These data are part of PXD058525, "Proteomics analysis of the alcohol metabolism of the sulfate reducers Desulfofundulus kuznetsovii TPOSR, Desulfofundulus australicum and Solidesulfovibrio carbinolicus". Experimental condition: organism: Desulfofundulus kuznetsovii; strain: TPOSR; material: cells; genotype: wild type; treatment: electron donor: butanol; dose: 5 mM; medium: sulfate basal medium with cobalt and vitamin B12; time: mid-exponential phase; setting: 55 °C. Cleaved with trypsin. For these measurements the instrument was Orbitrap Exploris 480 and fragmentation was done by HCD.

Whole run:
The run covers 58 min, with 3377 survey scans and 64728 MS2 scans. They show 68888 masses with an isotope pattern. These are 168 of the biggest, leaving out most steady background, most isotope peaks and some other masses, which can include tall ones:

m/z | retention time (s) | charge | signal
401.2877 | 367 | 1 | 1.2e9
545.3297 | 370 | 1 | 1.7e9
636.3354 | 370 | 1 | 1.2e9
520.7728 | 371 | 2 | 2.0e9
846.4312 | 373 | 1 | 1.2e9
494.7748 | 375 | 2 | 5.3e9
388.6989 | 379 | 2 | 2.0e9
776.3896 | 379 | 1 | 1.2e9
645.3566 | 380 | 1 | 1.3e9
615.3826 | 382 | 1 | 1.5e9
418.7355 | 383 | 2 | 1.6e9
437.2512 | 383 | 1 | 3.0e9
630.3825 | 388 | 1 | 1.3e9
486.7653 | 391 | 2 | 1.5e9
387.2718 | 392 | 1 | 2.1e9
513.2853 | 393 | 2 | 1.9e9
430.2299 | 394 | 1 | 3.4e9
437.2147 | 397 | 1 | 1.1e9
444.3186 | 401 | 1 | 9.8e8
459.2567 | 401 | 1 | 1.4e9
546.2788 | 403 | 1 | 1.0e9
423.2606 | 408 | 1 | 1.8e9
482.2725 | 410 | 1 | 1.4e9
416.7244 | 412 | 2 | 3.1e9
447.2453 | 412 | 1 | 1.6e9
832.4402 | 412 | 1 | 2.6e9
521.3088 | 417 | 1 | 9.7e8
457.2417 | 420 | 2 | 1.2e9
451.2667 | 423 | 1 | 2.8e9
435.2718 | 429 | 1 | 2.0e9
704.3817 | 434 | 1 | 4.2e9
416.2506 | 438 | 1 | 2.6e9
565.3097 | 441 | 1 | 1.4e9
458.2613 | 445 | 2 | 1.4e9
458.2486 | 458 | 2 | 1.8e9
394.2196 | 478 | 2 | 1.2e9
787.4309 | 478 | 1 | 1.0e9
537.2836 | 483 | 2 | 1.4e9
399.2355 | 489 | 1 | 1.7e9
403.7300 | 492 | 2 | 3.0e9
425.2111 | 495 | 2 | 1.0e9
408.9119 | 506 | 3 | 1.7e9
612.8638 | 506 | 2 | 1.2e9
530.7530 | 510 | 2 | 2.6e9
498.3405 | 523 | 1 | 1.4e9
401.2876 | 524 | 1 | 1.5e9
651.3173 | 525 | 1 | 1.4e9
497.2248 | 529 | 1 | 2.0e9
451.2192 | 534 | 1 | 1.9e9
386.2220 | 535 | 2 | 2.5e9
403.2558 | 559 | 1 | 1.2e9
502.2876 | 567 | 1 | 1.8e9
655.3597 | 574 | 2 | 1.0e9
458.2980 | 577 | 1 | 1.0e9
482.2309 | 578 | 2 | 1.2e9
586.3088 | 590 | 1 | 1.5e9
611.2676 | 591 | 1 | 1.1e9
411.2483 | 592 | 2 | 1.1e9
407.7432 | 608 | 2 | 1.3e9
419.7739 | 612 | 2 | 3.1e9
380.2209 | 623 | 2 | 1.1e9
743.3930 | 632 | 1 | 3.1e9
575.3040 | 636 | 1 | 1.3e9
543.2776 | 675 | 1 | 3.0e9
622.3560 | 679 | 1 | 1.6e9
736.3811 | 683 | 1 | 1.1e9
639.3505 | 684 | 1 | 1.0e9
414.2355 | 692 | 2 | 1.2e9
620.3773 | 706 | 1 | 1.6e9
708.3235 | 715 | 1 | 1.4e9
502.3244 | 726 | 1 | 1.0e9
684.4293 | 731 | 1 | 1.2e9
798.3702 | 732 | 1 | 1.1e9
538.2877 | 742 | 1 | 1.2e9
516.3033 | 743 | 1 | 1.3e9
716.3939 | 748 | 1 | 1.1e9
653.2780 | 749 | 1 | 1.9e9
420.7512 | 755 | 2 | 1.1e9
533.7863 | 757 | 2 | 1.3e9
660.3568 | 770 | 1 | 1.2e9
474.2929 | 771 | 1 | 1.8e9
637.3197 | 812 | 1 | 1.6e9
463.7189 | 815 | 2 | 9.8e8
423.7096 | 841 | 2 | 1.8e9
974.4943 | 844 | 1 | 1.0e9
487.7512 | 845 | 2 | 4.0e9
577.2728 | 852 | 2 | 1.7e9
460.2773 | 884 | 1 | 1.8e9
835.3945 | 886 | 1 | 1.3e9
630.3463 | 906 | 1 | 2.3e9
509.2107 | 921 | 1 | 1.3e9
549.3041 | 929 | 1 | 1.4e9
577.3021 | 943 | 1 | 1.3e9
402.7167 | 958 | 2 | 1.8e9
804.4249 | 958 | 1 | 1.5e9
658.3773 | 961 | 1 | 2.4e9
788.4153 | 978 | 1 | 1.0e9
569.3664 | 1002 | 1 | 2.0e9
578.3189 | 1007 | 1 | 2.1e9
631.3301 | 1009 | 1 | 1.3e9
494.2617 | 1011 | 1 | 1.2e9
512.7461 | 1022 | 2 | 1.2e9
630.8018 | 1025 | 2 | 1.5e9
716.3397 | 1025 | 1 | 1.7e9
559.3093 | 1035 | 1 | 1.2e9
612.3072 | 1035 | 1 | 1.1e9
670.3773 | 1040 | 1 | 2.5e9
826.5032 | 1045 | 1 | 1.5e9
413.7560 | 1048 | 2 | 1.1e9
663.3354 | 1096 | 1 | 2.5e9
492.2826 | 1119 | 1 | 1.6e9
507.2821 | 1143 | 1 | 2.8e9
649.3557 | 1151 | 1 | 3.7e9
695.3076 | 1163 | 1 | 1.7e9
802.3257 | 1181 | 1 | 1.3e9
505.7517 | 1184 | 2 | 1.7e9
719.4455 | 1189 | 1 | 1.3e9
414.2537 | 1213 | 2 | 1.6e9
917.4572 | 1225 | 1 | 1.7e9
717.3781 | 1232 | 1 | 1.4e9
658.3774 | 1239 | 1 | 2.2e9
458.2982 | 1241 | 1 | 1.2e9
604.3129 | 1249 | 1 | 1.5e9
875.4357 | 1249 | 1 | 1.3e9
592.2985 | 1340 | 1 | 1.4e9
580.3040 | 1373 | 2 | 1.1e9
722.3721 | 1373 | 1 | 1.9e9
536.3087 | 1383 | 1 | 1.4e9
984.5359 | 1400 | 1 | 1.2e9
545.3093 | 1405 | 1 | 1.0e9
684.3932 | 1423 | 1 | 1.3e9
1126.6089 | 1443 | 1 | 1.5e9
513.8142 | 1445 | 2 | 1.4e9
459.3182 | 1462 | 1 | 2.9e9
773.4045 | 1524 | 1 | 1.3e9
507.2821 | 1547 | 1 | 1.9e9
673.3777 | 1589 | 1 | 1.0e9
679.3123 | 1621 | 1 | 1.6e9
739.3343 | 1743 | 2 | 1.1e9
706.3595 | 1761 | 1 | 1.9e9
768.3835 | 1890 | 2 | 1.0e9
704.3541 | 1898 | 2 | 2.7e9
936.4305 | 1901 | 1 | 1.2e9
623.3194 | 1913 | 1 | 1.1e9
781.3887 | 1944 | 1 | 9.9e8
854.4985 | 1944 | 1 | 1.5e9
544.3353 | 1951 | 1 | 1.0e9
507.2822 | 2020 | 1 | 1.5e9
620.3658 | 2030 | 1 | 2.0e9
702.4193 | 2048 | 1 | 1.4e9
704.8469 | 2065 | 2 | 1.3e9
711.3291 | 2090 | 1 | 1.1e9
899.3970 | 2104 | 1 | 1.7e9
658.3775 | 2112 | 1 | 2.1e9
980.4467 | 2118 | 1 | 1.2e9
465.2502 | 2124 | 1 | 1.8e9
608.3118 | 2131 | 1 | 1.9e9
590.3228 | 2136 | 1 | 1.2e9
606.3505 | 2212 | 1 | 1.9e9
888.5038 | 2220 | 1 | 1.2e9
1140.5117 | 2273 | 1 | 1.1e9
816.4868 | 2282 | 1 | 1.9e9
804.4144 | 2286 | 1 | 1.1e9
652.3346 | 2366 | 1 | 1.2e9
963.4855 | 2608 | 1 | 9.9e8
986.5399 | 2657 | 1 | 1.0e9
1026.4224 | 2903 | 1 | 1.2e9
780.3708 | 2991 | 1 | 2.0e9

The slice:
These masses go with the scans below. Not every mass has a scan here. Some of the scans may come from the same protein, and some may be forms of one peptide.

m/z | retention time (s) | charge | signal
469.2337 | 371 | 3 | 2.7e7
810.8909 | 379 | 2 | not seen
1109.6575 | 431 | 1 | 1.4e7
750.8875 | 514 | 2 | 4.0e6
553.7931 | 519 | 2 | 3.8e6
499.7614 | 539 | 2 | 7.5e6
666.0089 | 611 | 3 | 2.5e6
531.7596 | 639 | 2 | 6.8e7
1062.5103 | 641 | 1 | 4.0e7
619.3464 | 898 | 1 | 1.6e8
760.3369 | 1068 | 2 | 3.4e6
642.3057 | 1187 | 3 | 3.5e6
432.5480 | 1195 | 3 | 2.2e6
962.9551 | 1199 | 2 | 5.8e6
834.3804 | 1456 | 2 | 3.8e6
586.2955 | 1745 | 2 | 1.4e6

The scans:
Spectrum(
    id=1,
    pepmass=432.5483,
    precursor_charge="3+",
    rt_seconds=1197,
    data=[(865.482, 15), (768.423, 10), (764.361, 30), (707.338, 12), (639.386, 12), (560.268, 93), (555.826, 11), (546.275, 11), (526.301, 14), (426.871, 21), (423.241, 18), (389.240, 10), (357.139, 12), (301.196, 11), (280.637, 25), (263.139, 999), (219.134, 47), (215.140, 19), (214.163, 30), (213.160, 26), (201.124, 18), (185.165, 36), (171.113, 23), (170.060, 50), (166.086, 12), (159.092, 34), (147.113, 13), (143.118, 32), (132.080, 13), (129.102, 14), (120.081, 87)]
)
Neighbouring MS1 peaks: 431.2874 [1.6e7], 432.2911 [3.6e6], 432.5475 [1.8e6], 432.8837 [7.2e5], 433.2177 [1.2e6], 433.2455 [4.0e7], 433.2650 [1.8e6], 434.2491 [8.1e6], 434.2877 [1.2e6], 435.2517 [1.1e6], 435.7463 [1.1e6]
Sequence: WEDPEIHLEK
Reliability: 45%
Runners-up: WEDPELHLEK, 45%
Peak assignments, assuming the first: {"129.102": "y1-H2O", "147.113": "y1", "159.092": "imm. W", "389.240": "y3", "426.871": "parent-NH3^3", "526.301": "y4", "546.275": "y9-H2O^2", "639.386": "y5", "768.423": "y6", "865.482": "y7"}

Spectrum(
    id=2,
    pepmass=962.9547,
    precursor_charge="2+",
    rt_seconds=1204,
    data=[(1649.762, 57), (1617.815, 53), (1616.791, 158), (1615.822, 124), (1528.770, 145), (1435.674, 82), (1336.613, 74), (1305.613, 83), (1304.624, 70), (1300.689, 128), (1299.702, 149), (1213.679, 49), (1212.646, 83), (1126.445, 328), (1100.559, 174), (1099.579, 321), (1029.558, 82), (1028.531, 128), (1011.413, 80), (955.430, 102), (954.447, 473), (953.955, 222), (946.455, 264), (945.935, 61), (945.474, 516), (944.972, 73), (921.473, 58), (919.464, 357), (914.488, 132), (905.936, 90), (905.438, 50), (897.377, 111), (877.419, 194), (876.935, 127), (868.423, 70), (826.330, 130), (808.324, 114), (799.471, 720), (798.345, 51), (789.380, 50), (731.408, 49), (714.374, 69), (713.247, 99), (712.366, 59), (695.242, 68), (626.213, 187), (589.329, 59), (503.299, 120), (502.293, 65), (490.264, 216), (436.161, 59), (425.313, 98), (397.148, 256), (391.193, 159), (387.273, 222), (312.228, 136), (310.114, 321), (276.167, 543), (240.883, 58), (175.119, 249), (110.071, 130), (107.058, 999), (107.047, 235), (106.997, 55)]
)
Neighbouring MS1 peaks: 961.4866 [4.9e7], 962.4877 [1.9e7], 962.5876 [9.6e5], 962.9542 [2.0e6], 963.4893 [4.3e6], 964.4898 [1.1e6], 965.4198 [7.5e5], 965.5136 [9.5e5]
Sequence: DGHSGGDSIANDPLVVDTR
Reliability: 99%
Peak assignments: {"110.071": "imm. H", "175.119": "y1", "276.167": "y2", "310.114": "b3", "312.228": "internal LVV", "391.193": "y3", "397.148": "b4", "436.161": "b5-H2O", "490.264": "y4", "589.329": "y5", "626.213": "b7", "695.242": "b8-H2O", "713.247": "b8", "799.471": "y7", "808.324": "b9-H2O", "826.330": "b9", "868.423": "y17-NH3^2", "876.935": "y17^2", "897.377": "b10", "905.438": "y18^2", "905.936": "y18^2 13C", "914.488": "y8", "953.955": "parent-H2O^2", "954.447": "parent-NH3^2", "1011.413": "b11", "1028.531": "y9", "1099.579": "y10", "1126.445": "b12", "1212.646": "y11", "1299.702": "y12", "1528.770": "y15", "1615.822": "y16", "1649.762": "b17"}

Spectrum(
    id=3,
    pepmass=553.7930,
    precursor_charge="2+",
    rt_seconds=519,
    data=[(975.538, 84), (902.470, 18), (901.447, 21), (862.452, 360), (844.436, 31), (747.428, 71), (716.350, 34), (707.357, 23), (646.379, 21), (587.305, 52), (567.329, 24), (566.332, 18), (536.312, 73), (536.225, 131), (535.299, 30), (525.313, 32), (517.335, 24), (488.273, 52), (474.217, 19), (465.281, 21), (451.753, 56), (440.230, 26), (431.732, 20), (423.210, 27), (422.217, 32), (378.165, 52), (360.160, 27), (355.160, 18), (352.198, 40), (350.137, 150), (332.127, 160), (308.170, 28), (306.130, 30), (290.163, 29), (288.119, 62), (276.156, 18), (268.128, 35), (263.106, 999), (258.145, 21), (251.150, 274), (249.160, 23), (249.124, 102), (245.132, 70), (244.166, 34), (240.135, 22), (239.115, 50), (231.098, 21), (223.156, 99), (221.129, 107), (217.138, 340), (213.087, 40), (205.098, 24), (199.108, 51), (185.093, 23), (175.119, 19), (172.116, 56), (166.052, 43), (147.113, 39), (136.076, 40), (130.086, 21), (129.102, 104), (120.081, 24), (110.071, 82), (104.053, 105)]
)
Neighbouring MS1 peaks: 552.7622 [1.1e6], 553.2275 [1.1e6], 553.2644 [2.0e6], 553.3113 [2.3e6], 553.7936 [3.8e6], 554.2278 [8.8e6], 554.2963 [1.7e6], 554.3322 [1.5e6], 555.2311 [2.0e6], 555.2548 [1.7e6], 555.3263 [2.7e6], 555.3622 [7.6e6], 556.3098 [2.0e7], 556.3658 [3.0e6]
Sequence: MIDTEKIEK
Reliability: 99%
Peak assignments: {"104.053": "imm. M", "129.102": "y1-H2O", "130.086": "y1-NH3", "147.113": "y1", "217.138": "a2", "245.132": "b2", "258.145": "y2-H2O", "276.156": "y2", "360.160": "b3", "431.732": "y7^2", "474.217": "internal DTEK", "488.273": "y8^2", "517.335": "y4", "646.379": "y5", "747.428": "y6", "844.436": "y7-H2O", "862.452": "y7", "975.538": "y8"}

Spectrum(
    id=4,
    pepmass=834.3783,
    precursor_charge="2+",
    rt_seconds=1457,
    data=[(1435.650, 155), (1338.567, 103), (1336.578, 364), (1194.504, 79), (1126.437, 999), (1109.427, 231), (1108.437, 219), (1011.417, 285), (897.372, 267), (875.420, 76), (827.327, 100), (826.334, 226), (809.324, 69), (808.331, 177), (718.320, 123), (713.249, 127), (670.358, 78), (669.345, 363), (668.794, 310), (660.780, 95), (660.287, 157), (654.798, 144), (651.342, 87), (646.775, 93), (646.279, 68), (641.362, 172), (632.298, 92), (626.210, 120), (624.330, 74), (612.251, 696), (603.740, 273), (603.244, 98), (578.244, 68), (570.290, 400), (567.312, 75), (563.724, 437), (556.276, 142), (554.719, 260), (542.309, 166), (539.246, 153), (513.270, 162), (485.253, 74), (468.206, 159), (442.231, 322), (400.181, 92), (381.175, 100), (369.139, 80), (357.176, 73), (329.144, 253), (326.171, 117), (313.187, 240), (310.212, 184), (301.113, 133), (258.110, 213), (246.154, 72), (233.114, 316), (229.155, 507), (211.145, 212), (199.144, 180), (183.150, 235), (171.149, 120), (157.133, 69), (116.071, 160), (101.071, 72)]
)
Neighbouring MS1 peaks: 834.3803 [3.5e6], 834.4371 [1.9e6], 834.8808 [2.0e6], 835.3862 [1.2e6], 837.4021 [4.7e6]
Compared with scan 2, the neutral mass is about 257.15 Da lighter. Recurring here: scan 2's b7, b8, b9, b10, b11 and b12. Shifted by that mass: scan 2's y4 to 233.114 (y2 here).
Sequence: DGHSGGDSIANDPLVVD
Reliability: 99%
Peak assignments: {"171.149": "internal VV-CO", "183.150": "internal PL-CO", "199.144": "internal VV", "211.145": "internal PL", "233.114": "y2", "301.113": "internal AND", "310.212": "internal PLV", "326.171": "internal DPL", "554.719": "b12-H2O^2", "563.724": "b12^2", "603.244": "b13-H2O^2", "603.740": "b13-NH3^2", "612.251": "b13^2", "626.210": "b7", "668.794": "b14^2", "713.249": "b8", "718.320": "b15^2", "808.331": "b9-H2O", "826.334": "b9", "897.372": "b10", "1011.417": "b11", "1108.437": "b12-H2O", "1126.437": "b12", "1336.578": "b14", "1435.650": "b15"}

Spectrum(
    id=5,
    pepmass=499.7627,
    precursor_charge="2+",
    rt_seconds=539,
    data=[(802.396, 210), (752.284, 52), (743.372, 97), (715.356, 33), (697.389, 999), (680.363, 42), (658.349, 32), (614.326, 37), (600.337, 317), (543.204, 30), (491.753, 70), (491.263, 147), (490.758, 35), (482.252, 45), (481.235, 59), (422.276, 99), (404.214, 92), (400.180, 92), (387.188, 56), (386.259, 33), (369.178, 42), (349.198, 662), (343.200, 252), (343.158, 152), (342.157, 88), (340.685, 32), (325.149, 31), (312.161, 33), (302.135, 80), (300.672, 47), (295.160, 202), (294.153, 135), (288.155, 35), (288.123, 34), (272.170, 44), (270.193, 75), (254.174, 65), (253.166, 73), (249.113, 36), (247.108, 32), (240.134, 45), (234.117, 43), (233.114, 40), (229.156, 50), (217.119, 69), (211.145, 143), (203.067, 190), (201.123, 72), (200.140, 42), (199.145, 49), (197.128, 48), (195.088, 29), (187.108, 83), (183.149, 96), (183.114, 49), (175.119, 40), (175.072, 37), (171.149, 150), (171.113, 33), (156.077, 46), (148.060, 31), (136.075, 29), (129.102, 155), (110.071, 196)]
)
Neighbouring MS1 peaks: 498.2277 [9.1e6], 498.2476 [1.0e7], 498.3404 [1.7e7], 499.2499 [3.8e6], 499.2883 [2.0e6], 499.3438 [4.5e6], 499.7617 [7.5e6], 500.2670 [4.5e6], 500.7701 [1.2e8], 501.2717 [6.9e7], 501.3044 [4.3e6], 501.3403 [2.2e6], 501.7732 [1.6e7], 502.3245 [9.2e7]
Sequence: SDVPPVKQE
Reliability: 95%
Peak assignments: {"148.060": "y1", "175.072": "a2", "197.128": "internal VP", "203.067": "b2", "300.672": "y5^2", "302.135": "b3", "340.685": "y6-NH3^2", "349.198": "y6^2", "387.188": "y3-NH3", "404.214": "y3", "422.276": "internal PPVK", "490.758": "parent-H2O^2", "600.337": "y5", "680.363": "y6-NH3", "697.389": "y6"}

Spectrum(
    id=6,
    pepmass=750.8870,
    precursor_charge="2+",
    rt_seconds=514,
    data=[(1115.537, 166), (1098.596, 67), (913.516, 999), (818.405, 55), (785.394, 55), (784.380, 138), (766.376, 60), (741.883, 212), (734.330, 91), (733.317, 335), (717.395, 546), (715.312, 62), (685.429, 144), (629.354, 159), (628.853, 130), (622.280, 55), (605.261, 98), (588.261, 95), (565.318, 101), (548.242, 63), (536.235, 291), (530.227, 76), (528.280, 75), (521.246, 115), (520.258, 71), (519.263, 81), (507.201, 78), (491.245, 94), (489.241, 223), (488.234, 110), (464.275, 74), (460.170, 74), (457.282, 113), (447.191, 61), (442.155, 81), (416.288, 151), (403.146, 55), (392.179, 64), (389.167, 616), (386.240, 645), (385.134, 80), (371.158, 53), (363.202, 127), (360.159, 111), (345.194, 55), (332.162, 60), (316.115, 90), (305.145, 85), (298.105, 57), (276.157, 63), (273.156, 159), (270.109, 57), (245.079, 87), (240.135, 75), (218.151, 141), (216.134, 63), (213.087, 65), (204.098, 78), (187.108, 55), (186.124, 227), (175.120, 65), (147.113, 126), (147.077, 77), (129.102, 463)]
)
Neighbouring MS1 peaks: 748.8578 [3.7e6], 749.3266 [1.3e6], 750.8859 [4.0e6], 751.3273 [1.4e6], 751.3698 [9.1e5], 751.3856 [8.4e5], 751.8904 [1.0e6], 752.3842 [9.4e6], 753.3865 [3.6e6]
Sequence: EDASGKPVPYAPAAK
Reliability: 99%
Peak assignments: {"129.102": "y1-H2O", "147.113": "y1", "186.124": "internal GK", "218.151": "y2", "240.135": "internal APA", "245.079": "b2", "273.156": "internal SGK", "298.105": "b3-H2O", "316.115": "b3", "332.162": "internal PYA", "385.134": "b4-H2O", "386.240": "y4", "403.146": "b4", "442.155": "b5-H2O", "457.282": "y5", "460.170": "b5", "528.280": "internal PVPYA", "588.261": "b6", "628.853": "y13^2", "629.354": "y13^2 13C", "717.395": "y7", "741.883": "parent-H2O^2", "766.376": "b8-H2O", "784.380": "b8", "913.516": "y9", "1115.537": "b11"}

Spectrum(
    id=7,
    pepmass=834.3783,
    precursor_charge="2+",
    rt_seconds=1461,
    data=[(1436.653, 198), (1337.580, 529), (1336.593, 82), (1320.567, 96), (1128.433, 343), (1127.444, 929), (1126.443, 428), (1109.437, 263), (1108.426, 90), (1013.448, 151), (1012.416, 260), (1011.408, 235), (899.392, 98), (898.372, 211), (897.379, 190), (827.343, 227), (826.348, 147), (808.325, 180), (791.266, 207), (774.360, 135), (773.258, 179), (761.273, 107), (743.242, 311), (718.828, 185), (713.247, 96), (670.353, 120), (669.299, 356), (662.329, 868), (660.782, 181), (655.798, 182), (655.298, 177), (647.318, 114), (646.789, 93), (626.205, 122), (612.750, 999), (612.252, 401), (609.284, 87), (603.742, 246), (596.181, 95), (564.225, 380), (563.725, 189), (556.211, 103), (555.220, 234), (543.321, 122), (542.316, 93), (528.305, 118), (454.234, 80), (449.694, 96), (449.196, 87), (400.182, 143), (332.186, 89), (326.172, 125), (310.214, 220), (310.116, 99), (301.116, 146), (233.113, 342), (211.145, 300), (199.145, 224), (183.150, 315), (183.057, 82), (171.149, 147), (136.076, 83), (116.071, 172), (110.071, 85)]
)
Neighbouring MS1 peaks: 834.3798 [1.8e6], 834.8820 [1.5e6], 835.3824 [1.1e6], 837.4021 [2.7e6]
The same precursor as scan 4 and at about the same time. Shared peaks include that scan's b9, b10, b11, b12, b12^2, b13^2, b14 and y2.
Sequence: DGHSGGDSIANDPLVVD
Reliability: 99%
Peak assignments: {"110.071": "imm. H", "233.113": "y2", "301.116": "internal AND", "310.116": "b3", "310.214": "internal PLV", "326.172": "internal DPL", "332.186": "y3", "449.196": "b10^2", "449.694": "b10^2 13C", "542.316": "y5", "555.220": "b12-NH3^2", "563.725": "b12^2", "603.742": "b13-NH3^2", "612.252": "b13^2", "626.205": "b7", "713.247": "b8", "808.325": "b9-H2O", "826.348": "b9", "897.379": "b10", "1011.408": "b11", "1012.416": "b11 13C", "1108.426": "b12-H2O", "1126.443": "b12", "1336.593": "b14"}

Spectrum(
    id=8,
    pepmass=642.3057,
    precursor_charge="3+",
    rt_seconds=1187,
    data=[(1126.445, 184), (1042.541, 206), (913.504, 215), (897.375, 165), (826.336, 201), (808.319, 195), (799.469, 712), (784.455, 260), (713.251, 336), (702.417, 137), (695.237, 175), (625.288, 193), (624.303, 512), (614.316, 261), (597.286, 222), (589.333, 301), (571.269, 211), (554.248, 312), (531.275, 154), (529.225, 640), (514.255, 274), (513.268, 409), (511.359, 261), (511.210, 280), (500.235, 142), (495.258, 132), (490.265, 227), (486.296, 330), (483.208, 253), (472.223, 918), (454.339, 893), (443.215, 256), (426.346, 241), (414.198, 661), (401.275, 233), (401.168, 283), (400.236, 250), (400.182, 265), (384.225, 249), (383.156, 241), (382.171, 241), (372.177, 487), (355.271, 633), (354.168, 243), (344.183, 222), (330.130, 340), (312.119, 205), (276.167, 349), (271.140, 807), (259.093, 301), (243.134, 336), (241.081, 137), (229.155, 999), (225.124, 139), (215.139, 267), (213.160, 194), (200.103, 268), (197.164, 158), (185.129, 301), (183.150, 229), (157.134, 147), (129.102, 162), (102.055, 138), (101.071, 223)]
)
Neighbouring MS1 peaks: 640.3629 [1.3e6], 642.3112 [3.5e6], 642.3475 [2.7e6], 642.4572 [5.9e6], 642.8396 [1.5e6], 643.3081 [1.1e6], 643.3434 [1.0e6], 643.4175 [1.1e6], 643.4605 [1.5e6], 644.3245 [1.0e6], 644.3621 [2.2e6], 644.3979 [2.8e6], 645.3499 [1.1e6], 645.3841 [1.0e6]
The same neutral mass as scan 2, at another charge and at about the same time. Recurring here: scan 2's b8, b9, b10, b12, y2, y4, y5 and y7.
Sequence: DGHSGGDSIANDPLVVDTR
Reliability: 90%
Peak assignments: {"276.167": "y2", "400.236": "y7^2", "490.265": "y4", "589.333": "y5", "695.237": "b8-H2O", "702.417": "y6", "713.251": "b8", "799.469": "y7", "808.319": "b9-H2O", "826.336": "b9", "897.375": "b10", "1126.445": "b12"}

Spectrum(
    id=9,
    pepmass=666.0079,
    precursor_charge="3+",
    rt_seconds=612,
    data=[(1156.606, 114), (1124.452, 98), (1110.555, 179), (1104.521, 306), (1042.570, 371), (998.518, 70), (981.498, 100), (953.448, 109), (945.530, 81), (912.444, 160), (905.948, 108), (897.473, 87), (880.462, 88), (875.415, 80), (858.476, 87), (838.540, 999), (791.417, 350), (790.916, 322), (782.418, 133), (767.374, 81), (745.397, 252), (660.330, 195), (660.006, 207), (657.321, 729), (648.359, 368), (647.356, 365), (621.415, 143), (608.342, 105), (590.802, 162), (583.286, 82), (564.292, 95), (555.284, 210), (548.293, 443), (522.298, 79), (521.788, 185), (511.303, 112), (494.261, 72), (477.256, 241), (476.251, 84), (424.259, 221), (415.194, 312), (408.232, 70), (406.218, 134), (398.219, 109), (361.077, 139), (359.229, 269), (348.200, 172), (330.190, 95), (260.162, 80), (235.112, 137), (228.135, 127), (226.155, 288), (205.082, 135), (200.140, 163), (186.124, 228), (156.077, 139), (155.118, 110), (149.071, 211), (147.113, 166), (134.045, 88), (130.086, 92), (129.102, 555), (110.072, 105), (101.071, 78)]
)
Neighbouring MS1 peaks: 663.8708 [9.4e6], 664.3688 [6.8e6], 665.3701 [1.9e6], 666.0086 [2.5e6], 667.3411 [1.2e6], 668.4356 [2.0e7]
Sequence: GKNDPAQQNPSIHTNFVK as its M+1 isotope
Reliability: 99%
Peak assignments: {"101.071": "imm. Q", "110.072": "imm. H", "129.102": "y1-H2O", "130.086": "y1-NH3", "147.113": "y1", "186.124": "b2", "415.194": "b4", "521.788": "y9^2", "583.286": "b6", "608.342": "y5", "660.006": "parent-NH3^3", "745.397": "y6", "790.916": "y14^2", "791.417": "y14^2 13C", "858.476": "y7", "875.415": "b16^2", "945.530": "y8", "953.448": "b9", "1042.570": "y9", "1156.606": "y10"}

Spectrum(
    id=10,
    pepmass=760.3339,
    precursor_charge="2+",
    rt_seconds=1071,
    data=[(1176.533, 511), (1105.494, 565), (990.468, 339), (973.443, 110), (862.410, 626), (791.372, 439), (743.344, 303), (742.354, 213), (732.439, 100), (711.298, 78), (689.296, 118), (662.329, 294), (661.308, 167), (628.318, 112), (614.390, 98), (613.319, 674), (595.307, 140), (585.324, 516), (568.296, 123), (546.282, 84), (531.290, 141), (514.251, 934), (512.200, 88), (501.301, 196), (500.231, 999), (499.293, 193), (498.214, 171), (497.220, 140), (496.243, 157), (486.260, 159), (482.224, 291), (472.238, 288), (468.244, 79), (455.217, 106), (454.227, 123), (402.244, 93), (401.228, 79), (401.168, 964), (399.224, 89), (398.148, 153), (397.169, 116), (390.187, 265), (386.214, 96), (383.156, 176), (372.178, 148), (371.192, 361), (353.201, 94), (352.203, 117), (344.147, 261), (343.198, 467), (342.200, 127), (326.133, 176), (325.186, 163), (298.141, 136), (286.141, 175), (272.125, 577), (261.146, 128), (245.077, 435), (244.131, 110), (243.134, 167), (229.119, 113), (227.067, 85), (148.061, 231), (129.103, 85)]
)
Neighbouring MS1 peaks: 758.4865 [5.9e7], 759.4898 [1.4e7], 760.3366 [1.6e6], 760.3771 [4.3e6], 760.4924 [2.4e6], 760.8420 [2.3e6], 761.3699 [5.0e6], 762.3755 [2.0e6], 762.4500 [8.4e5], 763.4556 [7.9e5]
Sequence: EDVADQAEMENIR
Reliability: 90%
Peak assignments: {"227.067": "b2-H2O", "245.077": "b2", "286.141": "internal DVA", "326.133": "b3-H2O", "344.147": "b3", "397.169": "b4-H2O", "401.168": "internal DVAD", "402.244": "y3", "512.200": "b5-H2O", "531.290": "y4", "662.329": "y5", "711.298": "b7-H2O", "791.372": "y6", "862.410": "y7", "973.443": "y8-NH3", "990.468": "y8", "1105.494": "y9", "1176.533": "y10"}

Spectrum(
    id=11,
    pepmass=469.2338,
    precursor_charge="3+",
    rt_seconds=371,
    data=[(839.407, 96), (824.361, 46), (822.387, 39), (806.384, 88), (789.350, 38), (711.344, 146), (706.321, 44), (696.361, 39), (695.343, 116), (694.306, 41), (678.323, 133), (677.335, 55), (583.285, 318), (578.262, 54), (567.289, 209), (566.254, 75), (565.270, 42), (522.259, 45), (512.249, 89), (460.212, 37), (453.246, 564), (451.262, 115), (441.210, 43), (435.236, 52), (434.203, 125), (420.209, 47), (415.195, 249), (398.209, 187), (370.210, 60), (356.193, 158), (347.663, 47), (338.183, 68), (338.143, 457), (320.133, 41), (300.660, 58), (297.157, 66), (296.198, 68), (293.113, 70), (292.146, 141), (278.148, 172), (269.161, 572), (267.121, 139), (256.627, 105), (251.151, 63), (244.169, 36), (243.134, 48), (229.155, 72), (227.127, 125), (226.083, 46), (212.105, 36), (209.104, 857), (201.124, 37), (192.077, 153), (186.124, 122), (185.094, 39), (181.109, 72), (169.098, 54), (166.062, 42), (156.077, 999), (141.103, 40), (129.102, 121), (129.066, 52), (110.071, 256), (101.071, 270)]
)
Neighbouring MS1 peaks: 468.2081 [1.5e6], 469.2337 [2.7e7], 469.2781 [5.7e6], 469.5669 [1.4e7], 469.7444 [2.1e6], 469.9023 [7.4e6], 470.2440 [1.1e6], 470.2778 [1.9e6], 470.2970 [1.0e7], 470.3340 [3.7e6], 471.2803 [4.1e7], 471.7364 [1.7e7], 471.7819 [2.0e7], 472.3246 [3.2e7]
Sequence: GKNDPAQQNPSIH
Reliability: 99%
Peak assignments: {"101.071": "imm. Q", "110.071": "imm. H", "156.077": "y1", "169.098": "b2-NH3", "185.094": "internal PS", "186.124": "b2", "201.124": "internal SI", "212.105": "internal NP", "227.127": "y4^2", "251.151": "y2-H2O", "256.627": "b5^2", "269.161": "y2", "292.146": "b6^2", "297.157": "internal PAQ", "338.183": "y3-H2O", "347.663": "b7-NH3^2", "356.193": "y3", "415.195": "b4", "420.209": "b8^2", "435.236": "y4-H2O", "453.246": "y4", "512.249": "b5", "565.270": "b6-H2O", "566.254": "b6-NH3", "567.289": "y5", "583.285": "b6", "677.335": "y6-H2O", "678.323": "y6-NH3", "695.343": "y6", "711.344": "b7", "806.384": "y7-NH3", "822.387": "b8-NH3", "839.407": "b8"}

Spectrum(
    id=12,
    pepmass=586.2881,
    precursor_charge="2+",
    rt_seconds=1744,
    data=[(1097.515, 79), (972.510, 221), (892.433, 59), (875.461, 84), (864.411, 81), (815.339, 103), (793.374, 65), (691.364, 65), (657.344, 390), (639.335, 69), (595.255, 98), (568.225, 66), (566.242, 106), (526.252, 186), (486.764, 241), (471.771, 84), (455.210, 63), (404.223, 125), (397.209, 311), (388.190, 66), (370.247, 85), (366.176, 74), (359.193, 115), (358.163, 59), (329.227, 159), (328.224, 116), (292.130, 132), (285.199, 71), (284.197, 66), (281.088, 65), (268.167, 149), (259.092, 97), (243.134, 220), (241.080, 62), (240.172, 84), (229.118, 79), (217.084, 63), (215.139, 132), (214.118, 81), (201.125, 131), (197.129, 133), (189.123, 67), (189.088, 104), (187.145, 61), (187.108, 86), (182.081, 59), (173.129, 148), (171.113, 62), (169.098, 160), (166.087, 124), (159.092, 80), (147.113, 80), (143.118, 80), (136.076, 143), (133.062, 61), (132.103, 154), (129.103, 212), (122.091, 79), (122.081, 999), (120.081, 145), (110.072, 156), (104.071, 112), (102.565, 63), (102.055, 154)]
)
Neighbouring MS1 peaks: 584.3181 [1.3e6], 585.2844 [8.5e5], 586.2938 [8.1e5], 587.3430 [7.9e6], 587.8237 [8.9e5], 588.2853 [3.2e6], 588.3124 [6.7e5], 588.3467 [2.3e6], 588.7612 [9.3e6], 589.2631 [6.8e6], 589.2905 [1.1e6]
Sequence: none found

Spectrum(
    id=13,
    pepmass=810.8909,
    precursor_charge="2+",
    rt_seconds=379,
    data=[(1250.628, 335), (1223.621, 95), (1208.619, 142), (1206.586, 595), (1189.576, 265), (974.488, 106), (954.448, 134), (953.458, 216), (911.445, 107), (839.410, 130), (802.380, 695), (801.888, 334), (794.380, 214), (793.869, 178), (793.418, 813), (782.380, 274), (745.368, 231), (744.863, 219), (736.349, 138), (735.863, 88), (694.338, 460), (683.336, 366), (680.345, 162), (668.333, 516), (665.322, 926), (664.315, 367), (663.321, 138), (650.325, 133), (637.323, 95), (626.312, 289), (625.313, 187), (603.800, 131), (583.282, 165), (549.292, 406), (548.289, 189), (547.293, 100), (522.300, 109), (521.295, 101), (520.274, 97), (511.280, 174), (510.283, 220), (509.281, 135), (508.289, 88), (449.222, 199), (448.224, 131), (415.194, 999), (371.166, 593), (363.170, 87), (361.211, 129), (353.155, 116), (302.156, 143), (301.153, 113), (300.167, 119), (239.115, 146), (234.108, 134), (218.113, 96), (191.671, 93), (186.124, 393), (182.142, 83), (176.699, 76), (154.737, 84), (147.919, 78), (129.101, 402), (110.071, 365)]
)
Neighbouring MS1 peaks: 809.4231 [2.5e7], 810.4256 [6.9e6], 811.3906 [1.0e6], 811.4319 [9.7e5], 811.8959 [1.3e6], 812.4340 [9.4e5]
Relative to scan 11, this peptide measures about 215.09 Da heavier. The peaks in common include scan 11's b2, b4, b6 and b8. Moved by the same mass: that scan's y1 to 371.166 (y3 here), y4 to 668.333 (y6 here), y5 to 782.380 (y7 here).
Sequence: GKNDPAQQNPSIHTN
Reliability: 99%
Peak assignments: {"110.071": "imm. H", "186.124": "b2", "234.108": "y2", "239.115": "internal HT", "300.167": "b3", "353.155": "y3-H2O", "371.166": "y3", "415.194": "b4", "583.282": "b6", "603.800": "y11^2", "650.325": "y6-H2O", "668.333": "y6", "694.338": "b13^2", "735.863": "b14-H2O^2", "736.349": "b14-NH3^2", "744.863": "b14^2", "745.368": "b14^2 13C", "782.380": "y7", "801.888": "parent-H2O^2", "802.380": "parent-NH3^2", "839.410": "b8", "1206.586": "y11"}

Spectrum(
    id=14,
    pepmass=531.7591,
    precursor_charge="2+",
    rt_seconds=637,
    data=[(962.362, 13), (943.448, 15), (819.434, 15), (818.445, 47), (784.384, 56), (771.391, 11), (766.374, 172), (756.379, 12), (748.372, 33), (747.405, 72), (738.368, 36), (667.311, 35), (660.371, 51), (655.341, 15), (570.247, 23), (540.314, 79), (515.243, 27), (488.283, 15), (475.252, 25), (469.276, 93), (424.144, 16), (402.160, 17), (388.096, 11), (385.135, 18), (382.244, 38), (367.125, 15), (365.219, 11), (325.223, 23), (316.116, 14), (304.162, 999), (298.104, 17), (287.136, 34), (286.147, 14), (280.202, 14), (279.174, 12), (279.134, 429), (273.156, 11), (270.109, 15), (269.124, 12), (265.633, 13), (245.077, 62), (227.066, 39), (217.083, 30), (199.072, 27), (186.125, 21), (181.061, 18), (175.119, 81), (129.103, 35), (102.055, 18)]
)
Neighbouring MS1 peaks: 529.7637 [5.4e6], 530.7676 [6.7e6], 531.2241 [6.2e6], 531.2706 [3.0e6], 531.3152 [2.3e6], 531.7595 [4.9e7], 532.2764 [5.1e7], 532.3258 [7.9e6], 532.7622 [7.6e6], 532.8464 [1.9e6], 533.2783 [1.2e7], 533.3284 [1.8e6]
Relative to scan 6, the neutral mass is about 438.26 Da lighter. Recurring here: scan 6's b2, b3 and b8. Shifted by that mass: that scan's y7 to 279.134 (y2 here), y9 to 475.252 (y4 here).
Sequence: EDASGKPVPY
Reliability: 99%
Peak assignments: {"102.055": "a1", "217.083": "a2", "227.066": "b2-H2O", "245.077": "b2", "273.156": "internal SGK", "279.134": "y2", "298.104": "b3-H2O", "316.116": "b3", "325.223": "internal KPV", "382.244": "internal GKPV", "385.135": "b4-H2O", "475.252": "y4", "570.247": "b6-H2O", "660.371": "y6", "667.311": "b7-H2O", "747.405": "y7", "766.374": "b8-H2O", "784.384": "b8", "818.445": "y8"}

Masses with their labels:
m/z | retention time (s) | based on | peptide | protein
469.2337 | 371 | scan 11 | GKNDPAQQNPSIH | Rhodanese-related sulfurtransferase (A0A1M6AJZ1)
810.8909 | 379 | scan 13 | GKNDPAQQNPSIHTN | Rhodanese-related sulfurtransferase (A0A1M6AJZ1)
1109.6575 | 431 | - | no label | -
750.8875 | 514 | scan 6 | EDASGKPVPYAPAAK | Rhodanese-related sulfurtransferase (A0A1M6AJZ1)
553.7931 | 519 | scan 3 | MIDTEKIEK | folE
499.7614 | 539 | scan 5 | SDVPPVKQE | Rhodanese-related sulfurtransferase (A0A1M6AJZ1)
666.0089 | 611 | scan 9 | GKNDPAQQNPSIHTNFVK as its M+1 isotope | Rhodanese-related sulfurtransferase (A0A1M6AJZ1)
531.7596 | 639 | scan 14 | EDASGKPVPY | Rhodanese-related sulfurtransferase (A0A1M6AJZ1)
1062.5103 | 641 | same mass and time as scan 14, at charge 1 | EDASGKPVPY | Rhodanese-related sulfurtransferase (A0A1M6AJZ1)
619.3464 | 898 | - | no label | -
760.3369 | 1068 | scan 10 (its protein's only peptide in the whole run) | EDVADQAEMENIR | Chemotaxis protein MotB (A0A1M6K0Y9) (rests on one peptide)
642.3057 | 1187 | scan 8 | DGHSGGDSIANDPLVVDTR | Rhodanese-related sulfurtransferase (A0A1M6AJZ1)
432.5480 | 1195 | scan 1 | WEDPEIHLEK (I or L uncertain) | folE
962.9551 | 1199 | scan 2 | DGHSGGDSIANDPLVVDTR | Rhodanese-related sulfurtransferase (A0A1M6AJZ1)
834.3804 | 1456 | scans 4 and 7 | DGHSGGDSIANDPLVVD | Rhodanese-related sulfurtransferase (A0A1M6AJZ1)
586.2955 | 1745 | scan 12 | no label | -

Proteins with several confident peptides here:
- Scans 1 and 3: 2 peptides of GTP cyclohydrolase 1 (folE, A0A1M6DG92, Desulfofundulus thermosubterraneus). These scans cover residues 1-9 and 46-55 of its 186 residues.
- Scans 2, 4, 5, 6, 7, 8, 9, 11, 13 and 14: 8 peptides of Rhodanese-related sulfurtransferase (SAMN02745219_00175, A0A1M6AJZ1, Desulfofundulus thermosubterraneus). These scans cover residues 39-47, 87-104, 125-143 and 240-254 of its 254 residues.